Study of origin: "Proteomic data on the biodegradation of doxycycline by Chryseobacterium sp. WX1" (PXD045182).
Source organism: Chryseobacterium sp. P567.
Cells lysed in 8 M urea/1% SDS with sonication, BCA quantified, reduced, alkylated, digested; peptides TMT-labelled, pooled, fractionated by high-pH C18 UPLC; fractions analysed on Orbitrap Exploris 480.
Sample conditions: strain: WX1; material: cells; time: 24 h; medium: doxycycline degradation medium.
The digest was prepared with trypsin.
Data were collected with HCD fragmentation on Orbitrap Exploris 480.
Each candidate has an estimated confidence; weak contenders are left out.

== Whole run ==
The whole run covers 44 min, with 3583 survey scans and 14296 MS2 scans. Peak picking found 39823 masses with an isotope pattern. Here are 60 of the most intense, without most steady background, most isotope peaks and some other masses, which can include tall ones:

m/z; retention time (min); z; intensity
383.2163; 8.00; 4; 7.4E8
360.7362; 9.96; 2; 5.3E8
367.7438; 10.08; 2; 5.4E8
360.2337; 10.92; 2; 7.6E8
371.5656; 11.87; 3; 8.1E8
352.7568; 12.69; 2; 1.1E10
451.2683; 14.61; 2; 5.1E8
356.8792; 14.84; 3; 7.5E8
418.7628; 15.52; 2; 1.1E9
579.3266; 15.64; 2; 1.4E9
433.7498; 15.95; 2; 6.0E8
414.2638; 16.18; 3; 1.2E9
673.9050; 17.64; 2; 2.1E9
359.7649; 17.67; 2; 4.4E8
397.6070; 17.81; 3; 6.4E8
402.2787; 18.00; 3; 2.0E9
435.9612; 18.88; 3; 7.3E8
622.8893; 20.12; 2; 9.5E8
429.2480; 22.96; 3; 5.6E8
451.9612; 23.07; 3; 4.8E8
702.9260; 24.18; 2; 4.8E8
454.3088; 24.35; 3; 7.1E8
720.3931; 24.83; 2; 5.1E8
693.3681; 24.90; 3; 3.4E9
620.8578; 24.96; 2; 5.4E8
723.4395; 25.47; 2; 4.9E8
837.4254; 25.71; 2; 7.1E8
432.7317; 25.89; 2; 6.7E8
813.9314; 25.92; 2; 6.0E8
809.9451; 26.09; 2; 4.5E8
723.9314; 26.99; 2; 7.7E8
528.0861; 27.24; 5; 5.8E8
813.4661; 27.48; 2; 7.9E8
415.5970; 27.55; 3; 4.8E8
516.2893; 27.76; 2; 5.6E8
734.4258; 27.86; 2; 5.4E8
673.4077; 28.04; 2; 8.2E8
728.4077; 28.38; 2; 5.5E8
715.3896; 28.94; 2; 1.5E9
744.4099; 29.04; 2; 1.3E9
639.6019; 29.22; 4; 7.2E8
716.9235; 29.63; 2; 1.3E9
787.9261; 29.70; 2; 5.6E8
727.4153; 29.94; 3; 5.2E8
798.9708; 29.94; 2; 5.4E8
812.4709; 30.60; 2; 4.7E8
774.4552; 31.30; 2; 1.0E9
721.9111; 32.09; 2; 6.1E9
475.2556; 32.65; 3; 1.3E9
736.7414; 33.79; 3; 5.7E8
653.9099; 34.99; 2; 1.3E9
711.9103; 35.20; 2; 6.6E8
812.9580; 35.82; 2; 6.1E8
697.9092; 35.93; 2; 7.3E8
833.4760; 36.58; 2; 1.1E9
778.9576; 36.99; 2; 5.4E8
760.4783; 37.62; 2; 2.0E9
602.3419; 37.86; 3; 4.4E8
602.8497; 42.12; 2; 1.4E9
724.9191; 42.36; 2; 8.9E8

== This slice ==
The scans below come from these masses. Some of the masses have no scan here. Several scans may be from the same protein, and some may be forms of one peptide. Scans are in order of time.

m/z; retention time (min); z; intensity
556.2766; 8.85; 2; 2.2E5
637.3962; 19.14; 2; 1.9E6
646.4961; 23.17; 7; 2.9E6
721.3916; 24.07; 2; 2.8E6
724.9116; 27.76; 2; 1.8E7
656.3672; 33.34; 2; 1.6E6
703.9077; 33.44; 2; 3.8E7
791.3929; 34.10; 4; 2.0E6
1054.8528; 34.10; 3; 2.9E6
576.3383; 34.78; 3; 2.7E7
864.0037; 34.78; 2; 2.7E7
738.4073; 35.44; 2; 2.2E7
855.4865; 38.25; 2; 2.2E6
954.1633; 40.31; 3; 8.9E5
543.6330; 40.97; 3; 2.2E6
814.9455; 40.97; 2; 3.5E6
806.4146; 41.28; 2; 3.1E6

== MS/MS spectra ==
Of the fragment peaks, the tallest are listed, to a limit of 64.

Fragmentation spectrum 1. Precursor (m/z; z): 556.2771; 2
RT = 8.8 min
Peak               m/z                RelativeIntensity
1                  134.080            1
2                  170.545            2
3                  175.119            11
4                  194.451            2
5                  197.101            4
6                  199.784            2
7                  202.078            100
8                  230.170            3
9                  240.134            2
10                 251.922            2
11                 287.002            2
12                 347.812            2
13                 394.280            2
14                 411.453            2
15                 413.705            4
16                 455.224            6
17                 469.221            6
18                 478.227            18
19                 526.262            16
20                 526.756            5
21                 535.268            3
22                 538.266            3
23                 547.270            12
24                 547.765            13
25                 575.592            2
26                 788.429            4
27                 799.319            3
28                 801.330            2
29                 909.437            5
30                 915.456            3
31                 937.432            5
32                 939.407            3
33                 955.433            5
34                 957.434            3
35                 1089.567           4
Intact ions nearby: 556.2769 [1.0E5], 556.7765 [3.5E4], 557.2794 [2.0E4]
Plausible peptides: unknown

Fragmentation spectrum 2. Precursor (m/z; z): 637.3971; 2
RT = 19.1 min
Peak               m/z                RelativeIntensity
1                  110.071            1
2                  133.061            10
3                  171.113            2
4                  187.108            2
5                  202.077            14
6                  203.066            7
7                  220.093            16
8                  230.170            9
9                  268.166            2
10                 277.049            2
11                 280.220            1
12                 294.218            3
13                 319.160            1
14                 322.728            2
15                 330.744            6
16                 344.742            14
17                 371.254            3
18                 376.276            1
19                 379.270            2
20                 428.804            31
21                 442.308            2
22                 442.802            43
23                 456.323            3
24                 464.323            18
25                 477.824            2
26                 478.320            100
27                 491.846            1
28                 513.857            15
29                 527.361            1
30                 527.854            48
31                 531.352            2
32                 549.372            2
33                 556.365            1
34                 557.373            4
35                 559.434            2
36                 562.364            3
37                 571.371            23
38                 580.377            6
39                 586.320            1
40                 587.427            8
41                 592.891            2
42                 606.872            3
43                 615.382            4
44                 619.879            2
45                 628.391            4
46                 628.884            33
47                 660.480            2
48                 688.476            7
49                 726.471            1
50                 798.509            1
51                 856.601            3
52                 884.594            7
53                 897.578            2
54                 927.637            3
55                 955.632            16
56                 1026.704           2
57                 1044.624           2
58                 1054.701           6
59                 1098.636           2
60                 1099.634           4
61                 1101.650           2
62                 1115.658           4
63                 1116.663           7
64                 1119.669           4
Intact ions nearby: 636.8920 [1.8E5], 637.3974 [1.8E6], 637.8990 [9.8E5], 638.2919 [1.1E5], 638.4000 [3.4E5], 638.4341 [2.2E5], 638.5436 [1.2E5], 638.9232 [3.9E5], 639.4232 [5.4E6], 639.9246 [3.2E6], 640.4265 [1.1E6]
Plausible peptides:
1. [+229.1629]-K[+229.1629]TPVAVSN	almost certain
From: TonB-dependent receptor (EU348_22185, A0A411DTJ3, Chryseobacterium indologenes)
Peak assignments: 133.06 = y1 +N; 220.09 = y2 +S; 319.16 = y3 +V; 586.32 = y6 +PVA; 587.43 = b1 +[+229.1629]-K[+229.1629]; 688.48 = b2 +T; 884.59 = b4 +PV; 442.80 = b4++; 955.63 = b5 +A; 478.32 = b5++; 1054.70 = b6 +V; 527.85 = b6++; 571.37 = b7++ +S; 203.07 = y2-NH3; 562.36 = b7-H2O++; 559.43 = a1; 660.48 = a2; 856.60 = a4; 927.64 = a5; 1026.70 = a6; 628.39 = parent-H2O++; 628.88 = parent-NH3++; 171.11 = internal VA; 187.11 = internal VS; 268.17 = internal PVA; 230.17 = tag ion

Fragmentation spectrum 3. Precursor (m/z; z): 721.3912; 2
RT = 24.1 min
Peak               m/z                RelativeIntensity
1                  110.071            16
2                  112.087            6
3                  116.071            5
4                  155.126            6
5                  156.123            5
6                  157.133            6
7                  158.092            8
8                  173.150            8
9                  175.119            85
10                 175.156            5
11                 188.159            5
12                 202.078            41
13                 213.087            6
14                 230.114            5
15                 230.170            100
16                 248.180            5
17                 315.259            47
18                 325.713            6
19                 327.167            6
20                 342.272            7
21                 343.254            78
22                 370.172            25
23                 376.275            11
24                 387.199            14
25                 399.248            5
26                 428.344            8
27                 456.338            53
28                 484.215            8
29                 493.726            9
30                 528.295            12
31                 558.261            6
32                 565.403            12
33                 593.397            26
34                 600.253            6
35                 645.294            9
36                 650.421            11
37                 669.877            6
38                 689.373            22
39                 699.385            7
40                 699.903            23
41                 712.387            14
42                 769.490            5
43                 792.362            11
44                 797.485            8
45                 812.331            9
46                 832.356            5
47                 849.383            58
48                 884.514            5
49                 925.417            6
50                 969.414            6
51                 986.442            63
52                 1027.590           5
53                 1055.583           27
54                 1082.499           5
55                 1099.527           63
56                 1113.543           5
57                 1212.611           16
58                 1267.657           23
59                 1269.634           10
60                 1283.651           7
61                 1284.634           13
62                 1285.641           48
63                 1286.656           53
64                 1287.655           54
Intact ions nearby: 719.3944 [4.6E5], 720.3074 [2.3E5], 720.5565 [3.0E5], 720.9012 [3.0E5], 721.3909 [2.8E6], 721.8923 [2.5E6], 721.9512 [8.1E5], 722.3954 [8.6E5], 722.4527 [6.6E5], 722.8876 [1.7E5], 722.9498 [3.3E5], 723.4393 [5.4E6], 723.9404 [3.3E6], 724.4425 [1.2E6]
Plausible peptides:
1. [+229.1629]-ILHGFSGNPDR	almost certain
From: Esterase family protein (EU348_10560, A0A411DMK2, Chryseobacterium indologenes)
Peak assignments: 175.12 = y1 +R; 387.20 = y3 +PD; 558.26 = y5 +GN; 645.29 = y6 +S; 792.36 = y7 +F; 849.38 = y8 +G; 986.44 = y9 +H; 493.73 = y9++; 1099.53 = y10 +L; 343.25 = b1 +[+229.1629]-I; 456.34 = b2 +L; 593.40 = b3 +H; 650.42 = b4 +G; 797.49 = b5 +F; 399.25 = b5++; 884.51 = b6 +S; 1055.58 = b8 +GN; 528.30 = b8++; 1267.66 = b10 +PD; 158.09 = y1-NH3; 370.17 = y3-NH3; 484.22 = y4-NH3; 832.36 = y8-NH3; 969.41 = y9-NH3; 1082.50 = y10-NH3; 315.26 = a1; 428.34 = a2; 565.40 = a3; 769.49 = a5; 1027.59 = a8; 712.39 = parent-H2O++; 213.09 = internal PD; 110.07 = immonium H; 112.09 = immonium R-NH3; 230.17 = tag ion

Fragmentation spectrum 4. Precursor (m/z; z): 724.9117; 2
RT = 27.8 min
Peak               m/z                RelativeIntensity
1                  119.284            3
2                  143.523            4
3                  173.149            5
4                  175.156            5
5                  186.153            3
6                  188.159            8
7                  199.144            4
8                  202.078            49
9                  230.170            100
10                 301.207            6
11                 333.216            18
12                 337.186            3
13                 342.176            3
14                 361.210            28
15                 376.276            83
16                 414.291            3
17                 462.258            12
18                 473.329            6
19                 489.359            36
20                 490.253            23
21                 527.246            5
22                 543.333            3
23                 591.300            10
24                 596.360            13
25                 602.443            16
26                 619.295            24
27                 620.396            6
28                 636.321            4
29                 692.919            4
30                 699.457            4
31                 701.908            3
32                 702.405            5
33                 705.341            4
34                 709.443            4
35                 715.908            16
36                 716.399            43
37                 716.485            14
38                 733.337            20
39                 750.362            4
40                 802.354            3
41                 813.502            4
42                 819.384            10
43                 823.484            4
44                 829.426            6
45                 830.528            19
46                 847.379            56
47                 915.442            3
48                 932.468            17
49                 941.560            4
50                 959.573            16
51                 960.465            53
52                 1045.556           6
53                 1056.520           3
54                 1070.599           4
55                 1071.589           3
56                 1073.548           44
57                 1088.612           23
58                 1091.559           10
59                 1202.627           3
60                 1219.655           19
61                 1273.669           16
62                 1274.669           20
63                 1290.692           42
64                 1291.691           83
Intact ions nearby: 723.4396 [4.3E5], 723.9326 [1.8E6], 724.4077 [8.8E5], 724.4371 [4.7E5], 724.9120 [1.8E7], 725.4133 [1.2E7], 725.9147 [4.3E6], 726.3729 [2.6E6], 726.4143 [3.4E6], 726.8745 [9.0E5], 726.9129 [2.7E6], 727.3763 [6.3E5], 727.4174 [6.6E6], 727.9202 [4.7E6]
Plausible peptides:
1. [+229.1629]-MEENNLIK[+229.1629]	almost certain
From: Septum formation initiator family protein (EU348_02565, A0A411DIB9, Chryseobacterium indologenes)
Peak assignments: 376.28 = y1 +K[+229.1629]; 489.36 = y2 +I; 602.44 = y3 +L; 716.49 = y4 +N; 830.53 = y5 +N; 959.57 = y6 +E; 1088.61 = y7 +E; 361.21 = b1 +[+229.1629]-M; 490.25 = b2 +E; 619.30 = b3 +E; 733.34 = b4 +N; 847.38 = b5 +N; 960.47 = b6 +L; 1073.55 = b7 +I; 699.46 = y4-NH3; 813.50 = y5-NH3; 941.56 = y6-H2O; 1070.60 = y7-H2O; 1071.59 = y7-NH3; 1056.52 = b7-NH3; 333.22 = a1; 462.26 = a2; 591.30 = a3; 705.34 = a4; 819.38 = a5; 932.47 = a6; 1045.56 = a7; 715.91 = parent-H2O++; 716.40 = parent-NH3++; 342.18 = internal NNL; 230.17 = tag ion

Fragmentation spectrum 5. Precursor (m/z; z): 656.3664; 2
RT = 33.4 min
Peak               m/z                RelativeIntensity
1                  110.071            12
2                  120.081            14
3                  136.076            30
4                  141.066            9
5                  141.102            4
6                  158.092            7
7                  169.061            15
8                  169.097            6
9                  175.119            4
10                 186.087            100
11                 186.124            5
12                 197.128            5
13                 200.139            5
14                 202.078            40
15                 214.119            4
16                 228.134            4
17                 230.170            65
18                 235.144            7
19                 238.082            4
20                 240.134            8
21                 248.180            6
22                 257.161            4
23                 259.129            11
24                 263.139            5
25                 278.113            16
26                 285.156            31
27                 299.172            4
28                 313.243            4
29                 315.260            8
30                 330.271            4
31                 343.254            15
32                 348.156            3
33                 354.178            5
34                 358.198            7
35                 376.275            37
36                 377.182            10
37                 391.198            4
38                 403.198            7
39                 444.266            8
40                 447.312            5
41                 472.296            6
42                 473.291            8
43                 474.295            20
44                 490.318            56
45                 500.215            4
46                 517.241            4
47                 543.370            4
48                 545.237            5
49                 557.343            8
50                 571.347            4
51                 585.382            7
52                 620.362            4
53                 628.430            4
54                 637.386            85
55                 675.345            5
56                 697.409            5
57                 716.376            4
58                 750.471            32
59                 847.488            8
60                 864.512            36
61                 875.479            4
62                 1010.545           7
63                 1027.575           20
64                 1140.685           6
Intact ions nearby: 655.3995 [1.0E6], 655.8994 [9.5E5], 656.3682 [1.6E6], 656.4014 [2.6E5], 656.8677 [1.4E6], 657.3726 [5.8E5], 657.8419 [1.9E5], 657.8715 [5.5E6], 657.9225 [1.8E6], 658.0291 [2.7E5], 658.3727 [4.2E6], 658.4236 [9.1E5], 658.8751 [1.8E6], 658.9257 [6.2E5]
Plausible peptides:
1. ANVYNLFNK[+229.1629]	almost certain
From: TonB-dependent receptor (EU348_22185, A0A411DTJ3, Chryseobacterium indologenes)
Peak assignments: 376.28 = y1 +K[+229.1629]; 490.32 = y2 +N; 637.39 = y3 +F; 750.47 = y4 +L; 864.51 = y5 +N; 1027.58 = y6 +Y; 186.09 = b2 +AN; 285.16 = b3 +V; 675.35 = b6 +YNL; 473.29 = y2-NH3; 620.36 = y3-NH3; 847.49 = y5-NH3; 1010.55 = y6-NH3; 169.06 = b2-NH3; 545.24 = b5-NH3; 158.09 = a2; 257.16 = a3; 186.12 = internal NV-CO; 200.14 = internal NL-CO; 214.12 = internal NV; 228.13 = internal NL; 235.14 = internal VY-CO; 263.14 = internal VY; 278.11 = internal YN; 377.18 = internal NVY; 391.20 = internal YNL; 120.08 = immonium F; 136.08 = immonium Y; 230.17 = tag ion

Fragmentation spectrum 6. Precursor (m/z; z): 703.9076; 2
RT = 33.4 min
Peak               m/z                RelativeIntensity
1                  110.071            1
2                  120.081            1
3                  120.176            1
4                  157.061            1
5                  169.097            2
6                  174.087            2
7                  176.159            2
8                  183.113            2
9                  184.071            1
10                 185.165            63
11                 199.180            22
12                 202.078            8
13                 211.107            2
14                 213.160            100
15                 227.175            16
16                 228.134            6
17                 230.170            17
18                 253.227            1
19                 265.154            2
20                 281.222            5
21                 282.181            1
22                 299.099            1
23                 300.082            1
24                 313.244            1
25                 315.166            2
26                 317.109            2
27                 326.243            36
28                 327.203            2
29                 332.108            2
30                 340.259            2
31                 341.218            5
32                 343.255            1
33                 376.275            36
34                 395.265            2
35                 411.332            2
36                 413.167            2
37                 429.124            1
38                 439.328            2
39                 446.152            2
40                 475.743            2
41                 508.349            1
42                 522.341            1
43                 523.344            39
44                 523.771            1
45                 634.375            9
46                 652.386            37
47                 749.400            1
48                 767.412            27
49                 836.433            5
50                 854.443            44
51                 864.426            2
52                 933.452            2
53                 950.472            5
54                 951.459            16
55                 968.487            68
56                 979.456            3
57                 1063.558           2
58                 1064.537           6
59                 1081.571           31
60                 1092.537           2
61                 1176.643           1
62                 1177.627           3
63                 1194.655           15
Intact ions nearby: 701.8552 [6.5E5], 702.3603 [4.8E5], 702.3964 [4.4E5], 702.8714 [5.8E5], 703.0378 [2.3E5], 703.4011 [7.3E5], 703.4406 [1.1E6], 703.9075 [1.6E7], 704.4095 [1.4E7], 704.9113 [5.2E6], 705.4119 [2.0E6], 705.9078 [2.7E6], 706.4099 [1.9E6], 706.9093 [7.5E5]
Plausible peptides:
1. VILLNSDEFK[+229.1629]	almost certain
From: DNA-directed RNA polymerase subunit alpha (rpoA, A0A411DNM4, Chryseobacterium indologenes)
Peak assignments: 376.28 = y1 +K[+229.1629]; 523.34 = y2 +F; 652.39 = y3 +E; 767.41 = y4 +D; 854.44 = y5 +S; 968.49 = y6 +N; 1081.57 = y7 +L; 1194.66 = y8 +L; 213.16 = b2 +VI; 326.24 = b3 +L; 439.33 = b4 +L; 634.38 = y3-H2O; 749.40 = y4-H2O; 836.43 = y5-H2O; 950.47 = y6-H2O; 951.46 = y6-NH3; 475.74 = y6-H2O++; 1063.56 = y7-H2O; 1064.54 = y7-NH3; 1176.64 = y8-H2O; 1177.63 = y8-NH3; 185.17 = a2; 411.33 = a4; 199.18 = internal IL-CO; 227.18 = internal IL; 228.13 = internal LN; 299.10 = internal NSD-H2O; 315.17 = internal LNS; 317.11 = internal NSD; 332.11 = internal SDE; 340.26 = internal ILL; 341.22 = internal LLN; 446.15 = internal NSDE; 120.08 = immonium F; 230.17 = tag ion

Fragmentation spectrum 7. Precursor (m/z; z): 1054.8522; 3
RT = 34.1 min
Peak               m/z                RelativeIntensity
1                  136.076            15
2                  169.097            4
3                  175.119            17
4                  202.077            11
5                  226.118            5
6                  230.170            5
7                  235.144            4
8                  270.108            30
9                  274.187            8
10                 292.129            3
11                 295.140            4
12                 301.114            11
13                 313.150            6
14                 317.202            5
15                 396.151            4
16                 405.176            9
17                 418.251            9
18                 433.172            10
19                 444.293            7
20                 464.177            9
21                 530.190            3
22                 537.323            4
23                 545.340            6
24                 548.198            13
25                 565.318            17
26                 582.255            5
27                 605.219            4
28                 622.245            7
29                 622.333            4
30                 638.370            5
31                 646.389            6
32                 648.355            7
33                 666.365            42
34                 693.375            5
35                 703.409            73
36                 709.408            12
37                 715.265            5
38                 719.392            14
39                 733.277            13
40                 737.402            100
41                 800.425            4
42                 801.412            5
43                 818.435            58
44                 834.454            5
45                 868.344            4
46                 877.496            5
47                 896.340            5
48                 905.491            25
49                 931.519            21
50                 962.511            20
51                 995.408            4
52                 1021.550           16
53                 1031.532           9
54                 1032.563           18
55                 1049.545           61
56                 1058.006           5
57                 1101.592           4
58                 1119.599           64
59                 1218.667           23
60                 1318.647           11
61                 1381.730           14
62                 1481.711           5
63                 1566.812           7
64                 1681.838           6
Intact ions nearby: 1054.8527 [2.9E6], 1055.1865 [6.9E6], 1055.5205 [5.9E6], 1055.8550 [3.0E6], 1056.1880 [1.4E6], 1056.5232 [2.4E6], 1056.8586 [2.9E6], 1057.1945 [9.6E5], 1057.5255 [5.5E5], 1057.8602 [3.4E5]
Plausible peptides:
1. [+229.1629]-STFTAPAGSPGDYN[+0.9840]GQYVSTLN[+0.9840]GTTGIVR	almost certain
From: TonB-dependent receptor (EU348_22185, A0A411DTJ3, Chryseobacterium indologenes)
Peak assignments: 175.12 = y1 +R; 274.19 = y2 +V; 444.29 = y4 +GI; 545.34 = y5 +T; 646.39 = y6 +T; 703.41 = y7 +G; 818.44 = y8 +N[+0.9840]; 931.52 = y9 +L; 1032.56 = y10 +T; 1119.60 = y11 +S; 1218.67 = y12 +V; 1381.73 = y13 +Y; 1566.81 = y15 +GQ; 1681.84 = y16 +N[+0.9840]; 317.20 = b1 +[+229.1629]-S; 418.25 = b2 +T; 565.32 = b3 +F; 666.37 = b4 +T; 737.40 = b5 +A; 834.45 = b6 +P; 905.49 = b7 +A; 962.51 = b8 +G; 1049.55 = b9 +S; 1318.65 = b12 +PGD; 1481.71 = b13 +Y; 800.43 = y8-H2O; 801.41 = y8-NH3; 1101.59 = y11-H2O; 648.36 = b4-H2O; 719.39 = b5-H2O; 1031.53 = b9-H2O; 537.32 = a3; 638.37 = a4; 709.41 = a5; 877.50 = a7; 1021.55 = a9; 169.10 = internal AP; 226.12 = internal PAG; 270.11 = internal PGD; 292.13 = internal QY; 301.11 = internal N[+0.9840]GQ; 313.15 = internal PAGS; 433.17 = internal PGDY; 464.18 = internal YN[+0.9840]GQ; 548.20 = internal PGDYN[+0.9840]; 605.22 = internal PGDYN[+0.9840]G; 136.08 = immonium Y; 230.17 = tag ion

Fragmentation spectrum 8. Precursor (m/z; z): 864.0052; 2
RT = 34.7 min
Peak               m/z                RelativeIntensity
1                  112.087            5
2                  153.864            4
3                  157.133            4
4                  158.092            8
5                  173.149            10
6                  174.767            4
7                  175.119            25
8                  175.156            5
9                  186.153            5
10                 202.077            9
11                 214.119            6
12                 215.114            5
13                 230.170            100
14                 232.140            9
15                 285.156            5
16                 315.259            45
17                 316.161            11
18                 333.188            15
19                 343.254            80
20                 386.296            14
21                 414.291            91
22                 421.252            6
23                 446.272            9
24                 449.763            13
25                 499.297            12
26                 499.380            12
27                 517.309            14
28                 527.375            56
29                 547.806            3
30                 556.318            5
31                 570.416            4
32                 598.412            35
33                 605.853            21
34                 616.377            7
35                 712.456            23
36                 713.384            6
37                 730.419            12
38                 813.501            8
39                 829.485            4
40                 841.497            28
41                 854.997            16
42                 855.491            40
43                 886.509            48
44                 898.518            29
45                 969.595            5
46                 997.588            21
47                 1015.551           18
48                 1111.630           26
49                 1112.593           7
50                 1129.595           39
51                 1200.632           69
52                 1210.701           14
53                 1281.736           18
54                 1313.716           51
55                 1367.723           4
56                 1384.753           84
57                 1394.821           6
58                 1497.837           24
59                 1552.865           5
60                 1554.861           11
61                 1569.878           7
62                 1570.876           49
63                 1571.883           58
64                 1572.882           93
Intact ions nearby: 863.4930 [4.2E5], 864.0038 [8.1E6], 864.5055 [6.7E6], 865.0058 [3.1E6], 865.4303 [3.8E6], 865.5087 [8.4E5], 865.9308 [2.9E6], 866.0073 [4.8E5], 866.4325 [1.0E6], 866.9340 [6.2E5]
Plausible peptides:
1. [+229.1629]-LALANEGVNVAITGR	almost certain
From: 3-ketoacyl-ACP reductase (EG352_20690, A0AAD0YZP6, Chryseobacterium indologenes)
Peak assignments: 175.12 = y1 +R; 232.14 = y2 +G; 333.19 = y3 +T; 446.27 = y4 +I; 517.31 = y5 +A; 616.38 = y6 +V; 730.42 = y7 +N; 829.49 = y8 +V; 886.51 = y9 +G; 1015.55 = y10 +E; 1129.60 = y11 +N; 1200.63 = y12 +A; 1313.72 = y13 +L; 1384.75 = y14 +A; 343.25 = b1 +[+229.1629]-L; 414.29 = b2 +A; 527.38 = b3 +L; 598.41 = b4 +A; 712.46 = b5 +N; 841.50 = b6 +E; 898.52 = b7 +G; 997.59 = b8 +V; 1111.63 = b9 +N; 1210.70 = b10 +V; 1281.74 = b11 +A; 1394.82 = b12 +I; 158.09 = y1-NH3; 215.11 = y2-NH3; 316.16 = y3-NH3; 499.30 = y5-H2O; 1367.72 = y14-NH3; 315.26 = a1; 386.30 = a2; 499.38 = a3; 570.42 = a4; 813.50 = a6; 969.60 = a8; 855.00 = parent-H2O++; 855.49 = parent-NH3++; 214.12 = internal VN; 285.16 = internal NVA; 112.09 = immonium R-NH3; 230.17 = tag ion

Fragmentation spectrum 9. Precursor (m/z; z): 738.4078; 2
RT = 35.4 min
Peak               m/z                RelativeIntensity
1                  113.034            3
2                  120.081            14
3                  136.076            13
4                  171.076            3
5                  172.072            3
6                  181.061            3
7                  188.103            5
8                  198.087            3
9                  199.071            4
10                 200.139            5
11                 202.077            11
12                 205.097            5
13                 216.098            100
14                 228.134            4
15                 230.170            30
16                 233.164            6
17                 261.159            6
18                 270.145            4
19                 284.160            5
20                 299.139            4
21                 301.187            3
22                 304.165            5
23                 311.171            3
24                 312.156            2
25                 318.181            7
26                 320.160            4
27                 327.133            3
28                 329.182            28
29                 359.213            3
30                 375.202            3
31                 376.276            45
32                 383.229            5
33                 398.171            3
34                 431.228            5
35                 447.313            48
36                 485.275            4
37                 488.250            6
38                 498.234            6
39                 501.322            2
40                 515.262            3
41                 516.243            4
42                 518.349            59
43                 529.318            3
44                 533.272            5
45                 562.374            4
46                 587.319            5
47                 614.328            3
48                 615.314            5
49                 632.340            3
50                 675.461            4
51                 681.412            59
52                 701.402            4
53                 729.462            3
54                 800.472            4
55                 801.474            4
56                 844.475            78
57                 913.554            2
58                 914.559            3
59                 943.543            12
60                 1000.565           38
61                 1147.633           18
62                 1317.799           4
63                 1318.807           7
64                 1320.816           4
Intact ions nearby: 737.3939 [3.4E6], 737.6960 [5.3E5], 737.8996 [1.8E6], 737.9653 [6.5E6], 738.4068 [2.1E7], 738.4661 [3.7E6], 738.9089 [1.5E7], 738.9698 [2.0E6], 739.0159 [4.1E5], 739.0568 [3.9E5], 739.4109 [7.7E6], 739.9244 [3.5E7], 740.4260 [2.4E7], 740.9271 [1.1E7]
Plausible peptides:
1. TNLFGVYYAAK[+229.1629]	almost certain
From: 3-ketoacyl-ACP reductase (EG352_20690, A0AAD0YZP6, Chryseobacterium indologenes)
Peak assignments: 376.28 = y1 +K[+229.1629]; 447.31 = y2 +A; 518.35 = y3 +A; 681.41 = y4 +Y; 844.48 = y5 +Y; 943.54 = y6 +V; 1000.57 = y7 +G; 1147.63 = y8 +F; 216.10 = b2 +TN; 329.18 = b3 +L; 533.27 = b5 +FG; 632.34 = b6 +V; 501.32 = y3-NH3; 198.09 = b2-H2O; 199.07 = b2-NH3; 311.17 = b3-H2O; 312.16 = b3-NH3; 515.26 = b5-H2O; 516.24 = b5-NH3; 614.33 = b6-H2O; 615.31 = b6-NH3; 188.10 = a2; 301.19 = a3; 200.14 = internal NL-CO; 205.10 = internal FG; 228.13 = internal NL; 233.16 = internal LF-CO; 261.16 = internal LF; 299.14 = internal YY-CO; 304.17 = internal FGV; 318.18 = internal LFG; 320.16 = internal GVY; 327.13 = internal YY; 375.20 = internal NLF; 398.17 = internal YYA; 120.08 = immonium F; 136.08 = immonium Y; 230.17 = tag ion

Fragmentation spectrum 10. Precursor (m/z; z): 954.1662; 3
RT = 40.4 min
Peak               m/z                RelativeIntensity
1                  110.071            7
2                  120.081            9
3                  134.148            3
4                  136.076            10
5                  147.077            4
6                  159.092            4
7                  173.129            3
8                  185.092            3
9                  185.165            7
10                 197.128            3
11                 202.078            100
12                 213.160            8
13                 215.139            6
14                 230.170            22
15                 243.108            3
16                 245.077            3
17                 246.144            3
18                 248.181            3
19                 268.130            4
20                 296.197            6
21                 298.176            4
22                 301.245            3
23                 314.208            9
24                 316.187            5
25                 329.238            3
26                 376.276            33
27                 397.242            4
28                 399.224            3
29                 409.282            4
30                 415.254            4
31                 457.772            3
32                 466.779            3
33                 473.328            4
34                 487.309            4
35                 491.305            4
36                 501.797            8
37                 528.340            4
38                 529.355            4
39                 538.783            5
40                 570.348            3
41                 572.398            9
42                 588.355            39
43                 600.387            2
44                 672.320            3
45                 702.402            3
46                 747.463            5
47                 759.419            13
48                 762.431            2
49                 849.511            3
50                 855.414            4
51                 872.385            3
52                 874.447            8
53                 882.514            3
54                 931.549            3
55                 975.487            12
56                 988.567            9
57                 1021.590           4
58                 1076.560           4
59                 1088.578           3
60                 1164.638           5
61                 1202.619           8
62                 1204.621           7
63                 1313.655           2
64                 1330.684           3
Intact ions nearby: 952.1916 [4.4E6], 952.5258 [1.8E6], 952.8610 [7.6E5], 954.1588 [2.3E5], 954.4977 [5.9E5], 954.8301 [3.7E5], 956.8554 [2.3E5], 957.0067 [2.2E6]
Plausible peptides:
1. VITLTPSTIASDMSIQGGLTDGNPDK[+229.1629]	almost certain
From: 3-ketoacyl-ACP reductase (EG352_20690, A0AAD0YZP6, Chryseobacterium indologenes)
Peak assignments: 376.28 = y1 +K[+229.1629]; 491.31 = y2 +D; 588.36 = y3 +P; 702.40 = y4 +N; 759.42 = y5 +G; 874.45 = y6 +D; 975.49 = y7 +T; 1088.58 = y8 +L; 1202.62 = y10 +GG; 213.16 = b2 +VI; 314.21 = b3 +T; 528.34 = b5 +LT; 1330.68 = b13; 570.35 = y3-H2O; 1313.66 = y11-NH3; 296.20 = b3-H2O; 409.28 = b4-H2O; 185.17 = a2; 243.11 = internal QGG; 298.18 = internal TLT-H2O; 316.19 = internal TLT; 399.22 = internal LTPS; 230.17 = tag ion

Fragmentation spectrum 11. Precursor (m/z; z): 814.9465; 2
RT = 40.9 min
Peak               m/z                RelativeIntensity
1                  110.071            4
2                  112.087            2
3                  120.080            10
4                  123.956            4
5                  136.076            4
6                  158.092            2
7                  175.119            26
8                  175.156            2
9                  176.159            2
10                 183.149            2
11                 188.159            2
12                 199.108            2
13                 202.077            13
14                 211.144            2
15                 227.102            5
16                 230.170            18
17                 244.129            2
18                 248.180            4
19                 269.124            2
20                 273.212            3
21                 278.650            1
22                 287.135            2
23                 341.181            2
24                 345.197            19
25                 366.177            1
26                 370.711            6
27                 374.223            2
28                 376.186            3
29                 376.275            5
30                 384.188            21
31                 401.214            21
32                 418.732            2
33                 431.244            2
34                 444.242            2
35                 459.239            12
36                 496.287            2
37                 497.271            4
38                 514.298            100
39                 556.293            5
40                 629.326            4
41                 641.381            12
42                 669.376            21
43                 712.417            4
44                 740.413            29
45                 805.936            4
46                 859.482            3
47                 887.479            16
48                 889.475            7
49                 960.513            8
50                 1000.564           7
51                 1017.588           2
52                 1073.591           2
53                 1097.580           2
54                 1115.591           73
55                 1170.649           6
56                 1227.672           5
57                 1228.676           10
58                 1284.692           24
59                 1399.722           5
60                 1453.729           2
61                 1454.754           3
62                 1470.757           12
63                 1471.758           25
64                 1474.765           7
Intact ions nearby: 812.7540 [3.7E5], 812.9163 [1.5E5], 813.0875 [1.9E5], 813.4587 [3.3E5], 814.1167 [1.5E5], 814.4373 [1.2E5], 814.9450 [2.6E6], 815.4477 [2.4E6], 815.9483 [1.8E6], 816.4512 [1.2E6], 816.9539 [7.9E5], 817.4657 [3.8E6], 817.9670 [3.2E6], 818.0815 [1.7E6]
Plausible peptides:
1. [+229.1629]-DGGPIAFLDIPER	almost certain
From: DUF3037 domain-containing protein (EU348_15470, A0A411DQ47, Chryseobacterium indologenes)
Peak assignments: 175.12 = y1 +R; 401.21 = y3 +PE; 514.30 = y4 +I; 629.33 = y5 +D; 889.48 = y7 +FL; 960.51 = y8 +A; 1073.59 = y9 +I; 1170.65 = y10 +P; 1227.67 = y11 +G; 1284.69 = y12 +G; 345.20 = b1 +[+229.1629]-D; 459.24 = b3 +GG; 556.29 = b4 +P; 669.38 = b5 +I; 740.41 = b6 +A; 887.48 = b7 +F; 1000.56 = b8 +L; 1115.59 = b9 +D; 1228.68 = b10 +I; 158.09 = y1-NH3; 287.14 = y2-NH3; 384.19 = y3-NH3; 496.29 = y4-H2O; 497.27 = y4-NH3; 1097.58 = b9-H2O; 374.22 = a2; 431.24 = a3; 641.38 = a5; 712.42 = a6; 859.48 = a7; 805.94 = parent-H2O++; 183.15 = internal PI-CO; 199.11 = internal PE-CO; 211.14 = internal PI; 227.10 = internal PE; 376.19 = internal FLD; 112.09 = immonium R-NH3; 120.08 = immonium F; 230.17 = tag ion

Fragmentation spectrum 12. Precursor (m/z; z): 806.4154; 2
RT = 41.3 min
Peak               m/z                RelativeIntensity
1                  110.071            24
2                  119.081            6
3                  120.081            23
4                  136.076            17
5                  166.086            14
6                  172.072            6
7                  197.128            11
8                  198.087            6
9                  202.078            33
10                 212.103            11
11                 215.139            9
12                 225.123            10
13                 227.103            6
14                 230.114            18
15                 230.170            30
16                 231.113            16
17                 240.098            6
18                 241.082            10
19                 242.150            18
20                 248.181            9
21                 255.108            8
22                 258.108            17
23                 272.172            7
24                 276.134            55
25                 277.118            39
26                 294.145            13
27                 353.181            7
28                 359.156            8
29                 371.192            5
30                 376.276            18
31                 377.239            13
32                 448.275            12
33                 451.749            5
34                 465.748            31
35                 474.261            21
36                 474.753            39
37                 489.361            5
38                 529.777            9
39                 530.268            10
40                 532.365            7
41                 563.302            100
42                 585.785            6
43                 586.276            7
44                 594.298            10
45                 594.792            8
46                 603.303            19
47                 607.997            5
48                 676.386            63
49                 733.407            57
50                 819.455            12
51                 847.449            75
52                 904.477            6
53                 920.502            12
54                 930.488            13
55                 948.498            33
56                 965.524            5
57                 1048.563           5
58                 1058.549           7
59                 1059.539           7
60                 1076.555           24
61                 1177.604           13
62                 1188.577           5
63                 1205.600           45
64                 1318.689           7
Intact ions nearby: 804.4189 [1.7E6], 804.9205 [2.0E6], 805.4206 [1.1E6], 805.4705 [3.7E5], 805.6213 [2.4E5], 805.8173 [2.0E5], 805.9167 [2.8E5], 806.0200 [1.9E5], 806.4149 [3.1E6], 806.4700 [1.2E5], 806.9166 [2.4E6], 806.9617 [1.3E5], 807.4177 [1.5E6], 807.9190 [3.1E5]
Plausible peptides:
1. [+229.1629]-FADIGNTQELQF	almost certain
From: Orotate phosphoribosyltransferase (pyrE, A0A411DKJ6, Chryseobacterium indologenes)
Peak assignments: 166.09 = y1 +F; 294.15 = y2 +Q; 377.24 = b1 +[+229.1629]-F; 448.28 = b2 +A; 563.30 = b3 +D; 676.39 = b4 +I; 733.41 = b5 +G; 847.45 = b6 +N; 948.50 = b7 +T; 1076.56 = b8 +Q; 1205.60 = b9 +E; 1318.69 = b10 +L; 276.13 = y2-H2O; 277.12 = y2-NH3; 930.49 = b7-H2O; 1058.55 = b8-H2O; 1059.54 = b8-NH3; 1188.58 = b9-NH3; 819.46 = a6; 920.50 = a7; 1048.56 = a8; 1177.60 = a9; 172.07 = internal GN; 212.10 = internal TQ-H2O; 230.11 = internal TQ; 240.10 = internal QE-H2O; 242.15 = internal LQ; 258.11 = internal QE; 353.18 = internal QEL-H2O; 359.16 = internal TQE; 371.19 = internal QEL; 120.08 = immonium F; 230.17 = tag ion

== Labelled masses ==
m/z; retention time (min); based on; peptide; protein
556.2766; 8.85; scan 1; unlabelled; -
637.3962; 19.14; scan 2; [+229.1629]-K[+229.1629]TPVAVSN; TonB-dependent receptor (A0A411DTJ3)
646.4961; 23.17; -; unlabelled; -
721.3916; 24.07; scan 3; [+229.1629]-ILHGFSGNPDR; Esterase family protein (A0A411DMK2)
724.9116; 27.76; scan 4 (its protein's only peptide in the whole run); [+229.1629]-MEENNLIK[+229.1629]; Septum formation initiator family protein (A0A411DIB9) (rests on one peptide)
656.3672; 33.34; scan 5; ANVYNLFNK[+229.1629]; TonB-dependent receptor (A0A411DTJ3)
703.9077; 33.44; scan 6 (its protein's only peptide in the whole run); VILLNSDEFK[+229.1629]; rpoA (rests on one peptide)
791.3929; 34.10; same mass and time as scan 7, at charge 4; [+229.1629]-STFTAPAGSPGDYN[+0.9840]GQYVSTLN[+0.9840]GTTGIVR; TonB-dependent receptor (A0A411DTJ3)
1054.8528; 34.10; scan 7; [+229.1629]-STFTAPAGSPGDYN[+0.9840]GQYVSTLN[+0.9840]GTTGIVR; TonB-dependent receptor (A0A411DTJ3)
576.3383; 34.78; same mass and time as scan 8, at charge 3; [+229.1629]-LALANEGVNVAITGR; 3-ketoacyl-ACP reductase (A0AAD0YZP6)
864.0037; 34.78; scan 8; [+229.1629]-LALANEGVNVAITGR; 3-ketoacyl-ACP reductase (A0AAD0YZP6)
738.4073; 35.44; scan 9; TNLFGVYYAAK[+229.1629]; 3-ketoacyl-ACP reductase (A0AAD0YZP6)
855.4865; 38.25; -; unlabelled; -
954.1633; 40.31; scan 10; VITLTPSTIASDMSIQGGLTDGNPDK[+229.1629]; 3-ketoacyl-ACP reductase (A0AAD0YZP6)
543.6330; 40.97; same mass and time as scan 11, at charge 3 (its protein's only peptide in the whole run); [+229.1629]-DGGPIAFLDIPER; DUF3037 domain-containing protein (A0A411DQ47) (rests on one peptide)
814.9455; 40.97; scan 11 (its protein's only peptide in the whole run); [+229.1629]-DGGPIAFLDIPER; DUF3037 domain-containing protein (A0A411DQ47) (rests on one peptide)
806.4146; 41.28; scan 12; [+229.1629]-FADIGNTQELQF; pyrE

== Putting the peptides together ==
- Scans 2, 5 and 7: 3 peptides of TonB-dependent receptor (EU348_22185, A0A411DTJ3, Chryseobacterium indologenes). These scans cover residues 54-61, 381-409 and 803-811 of its 869 residues.
- Scans 8, 9 and 10: 3 peptides of 3-ketoacyl-ACP reductase (EG352_20690, A0AAD0YZP6, Chryseobacterium indologenes). These scans cover residues 23-37, 112-122 and 179-204 of its 237 residues.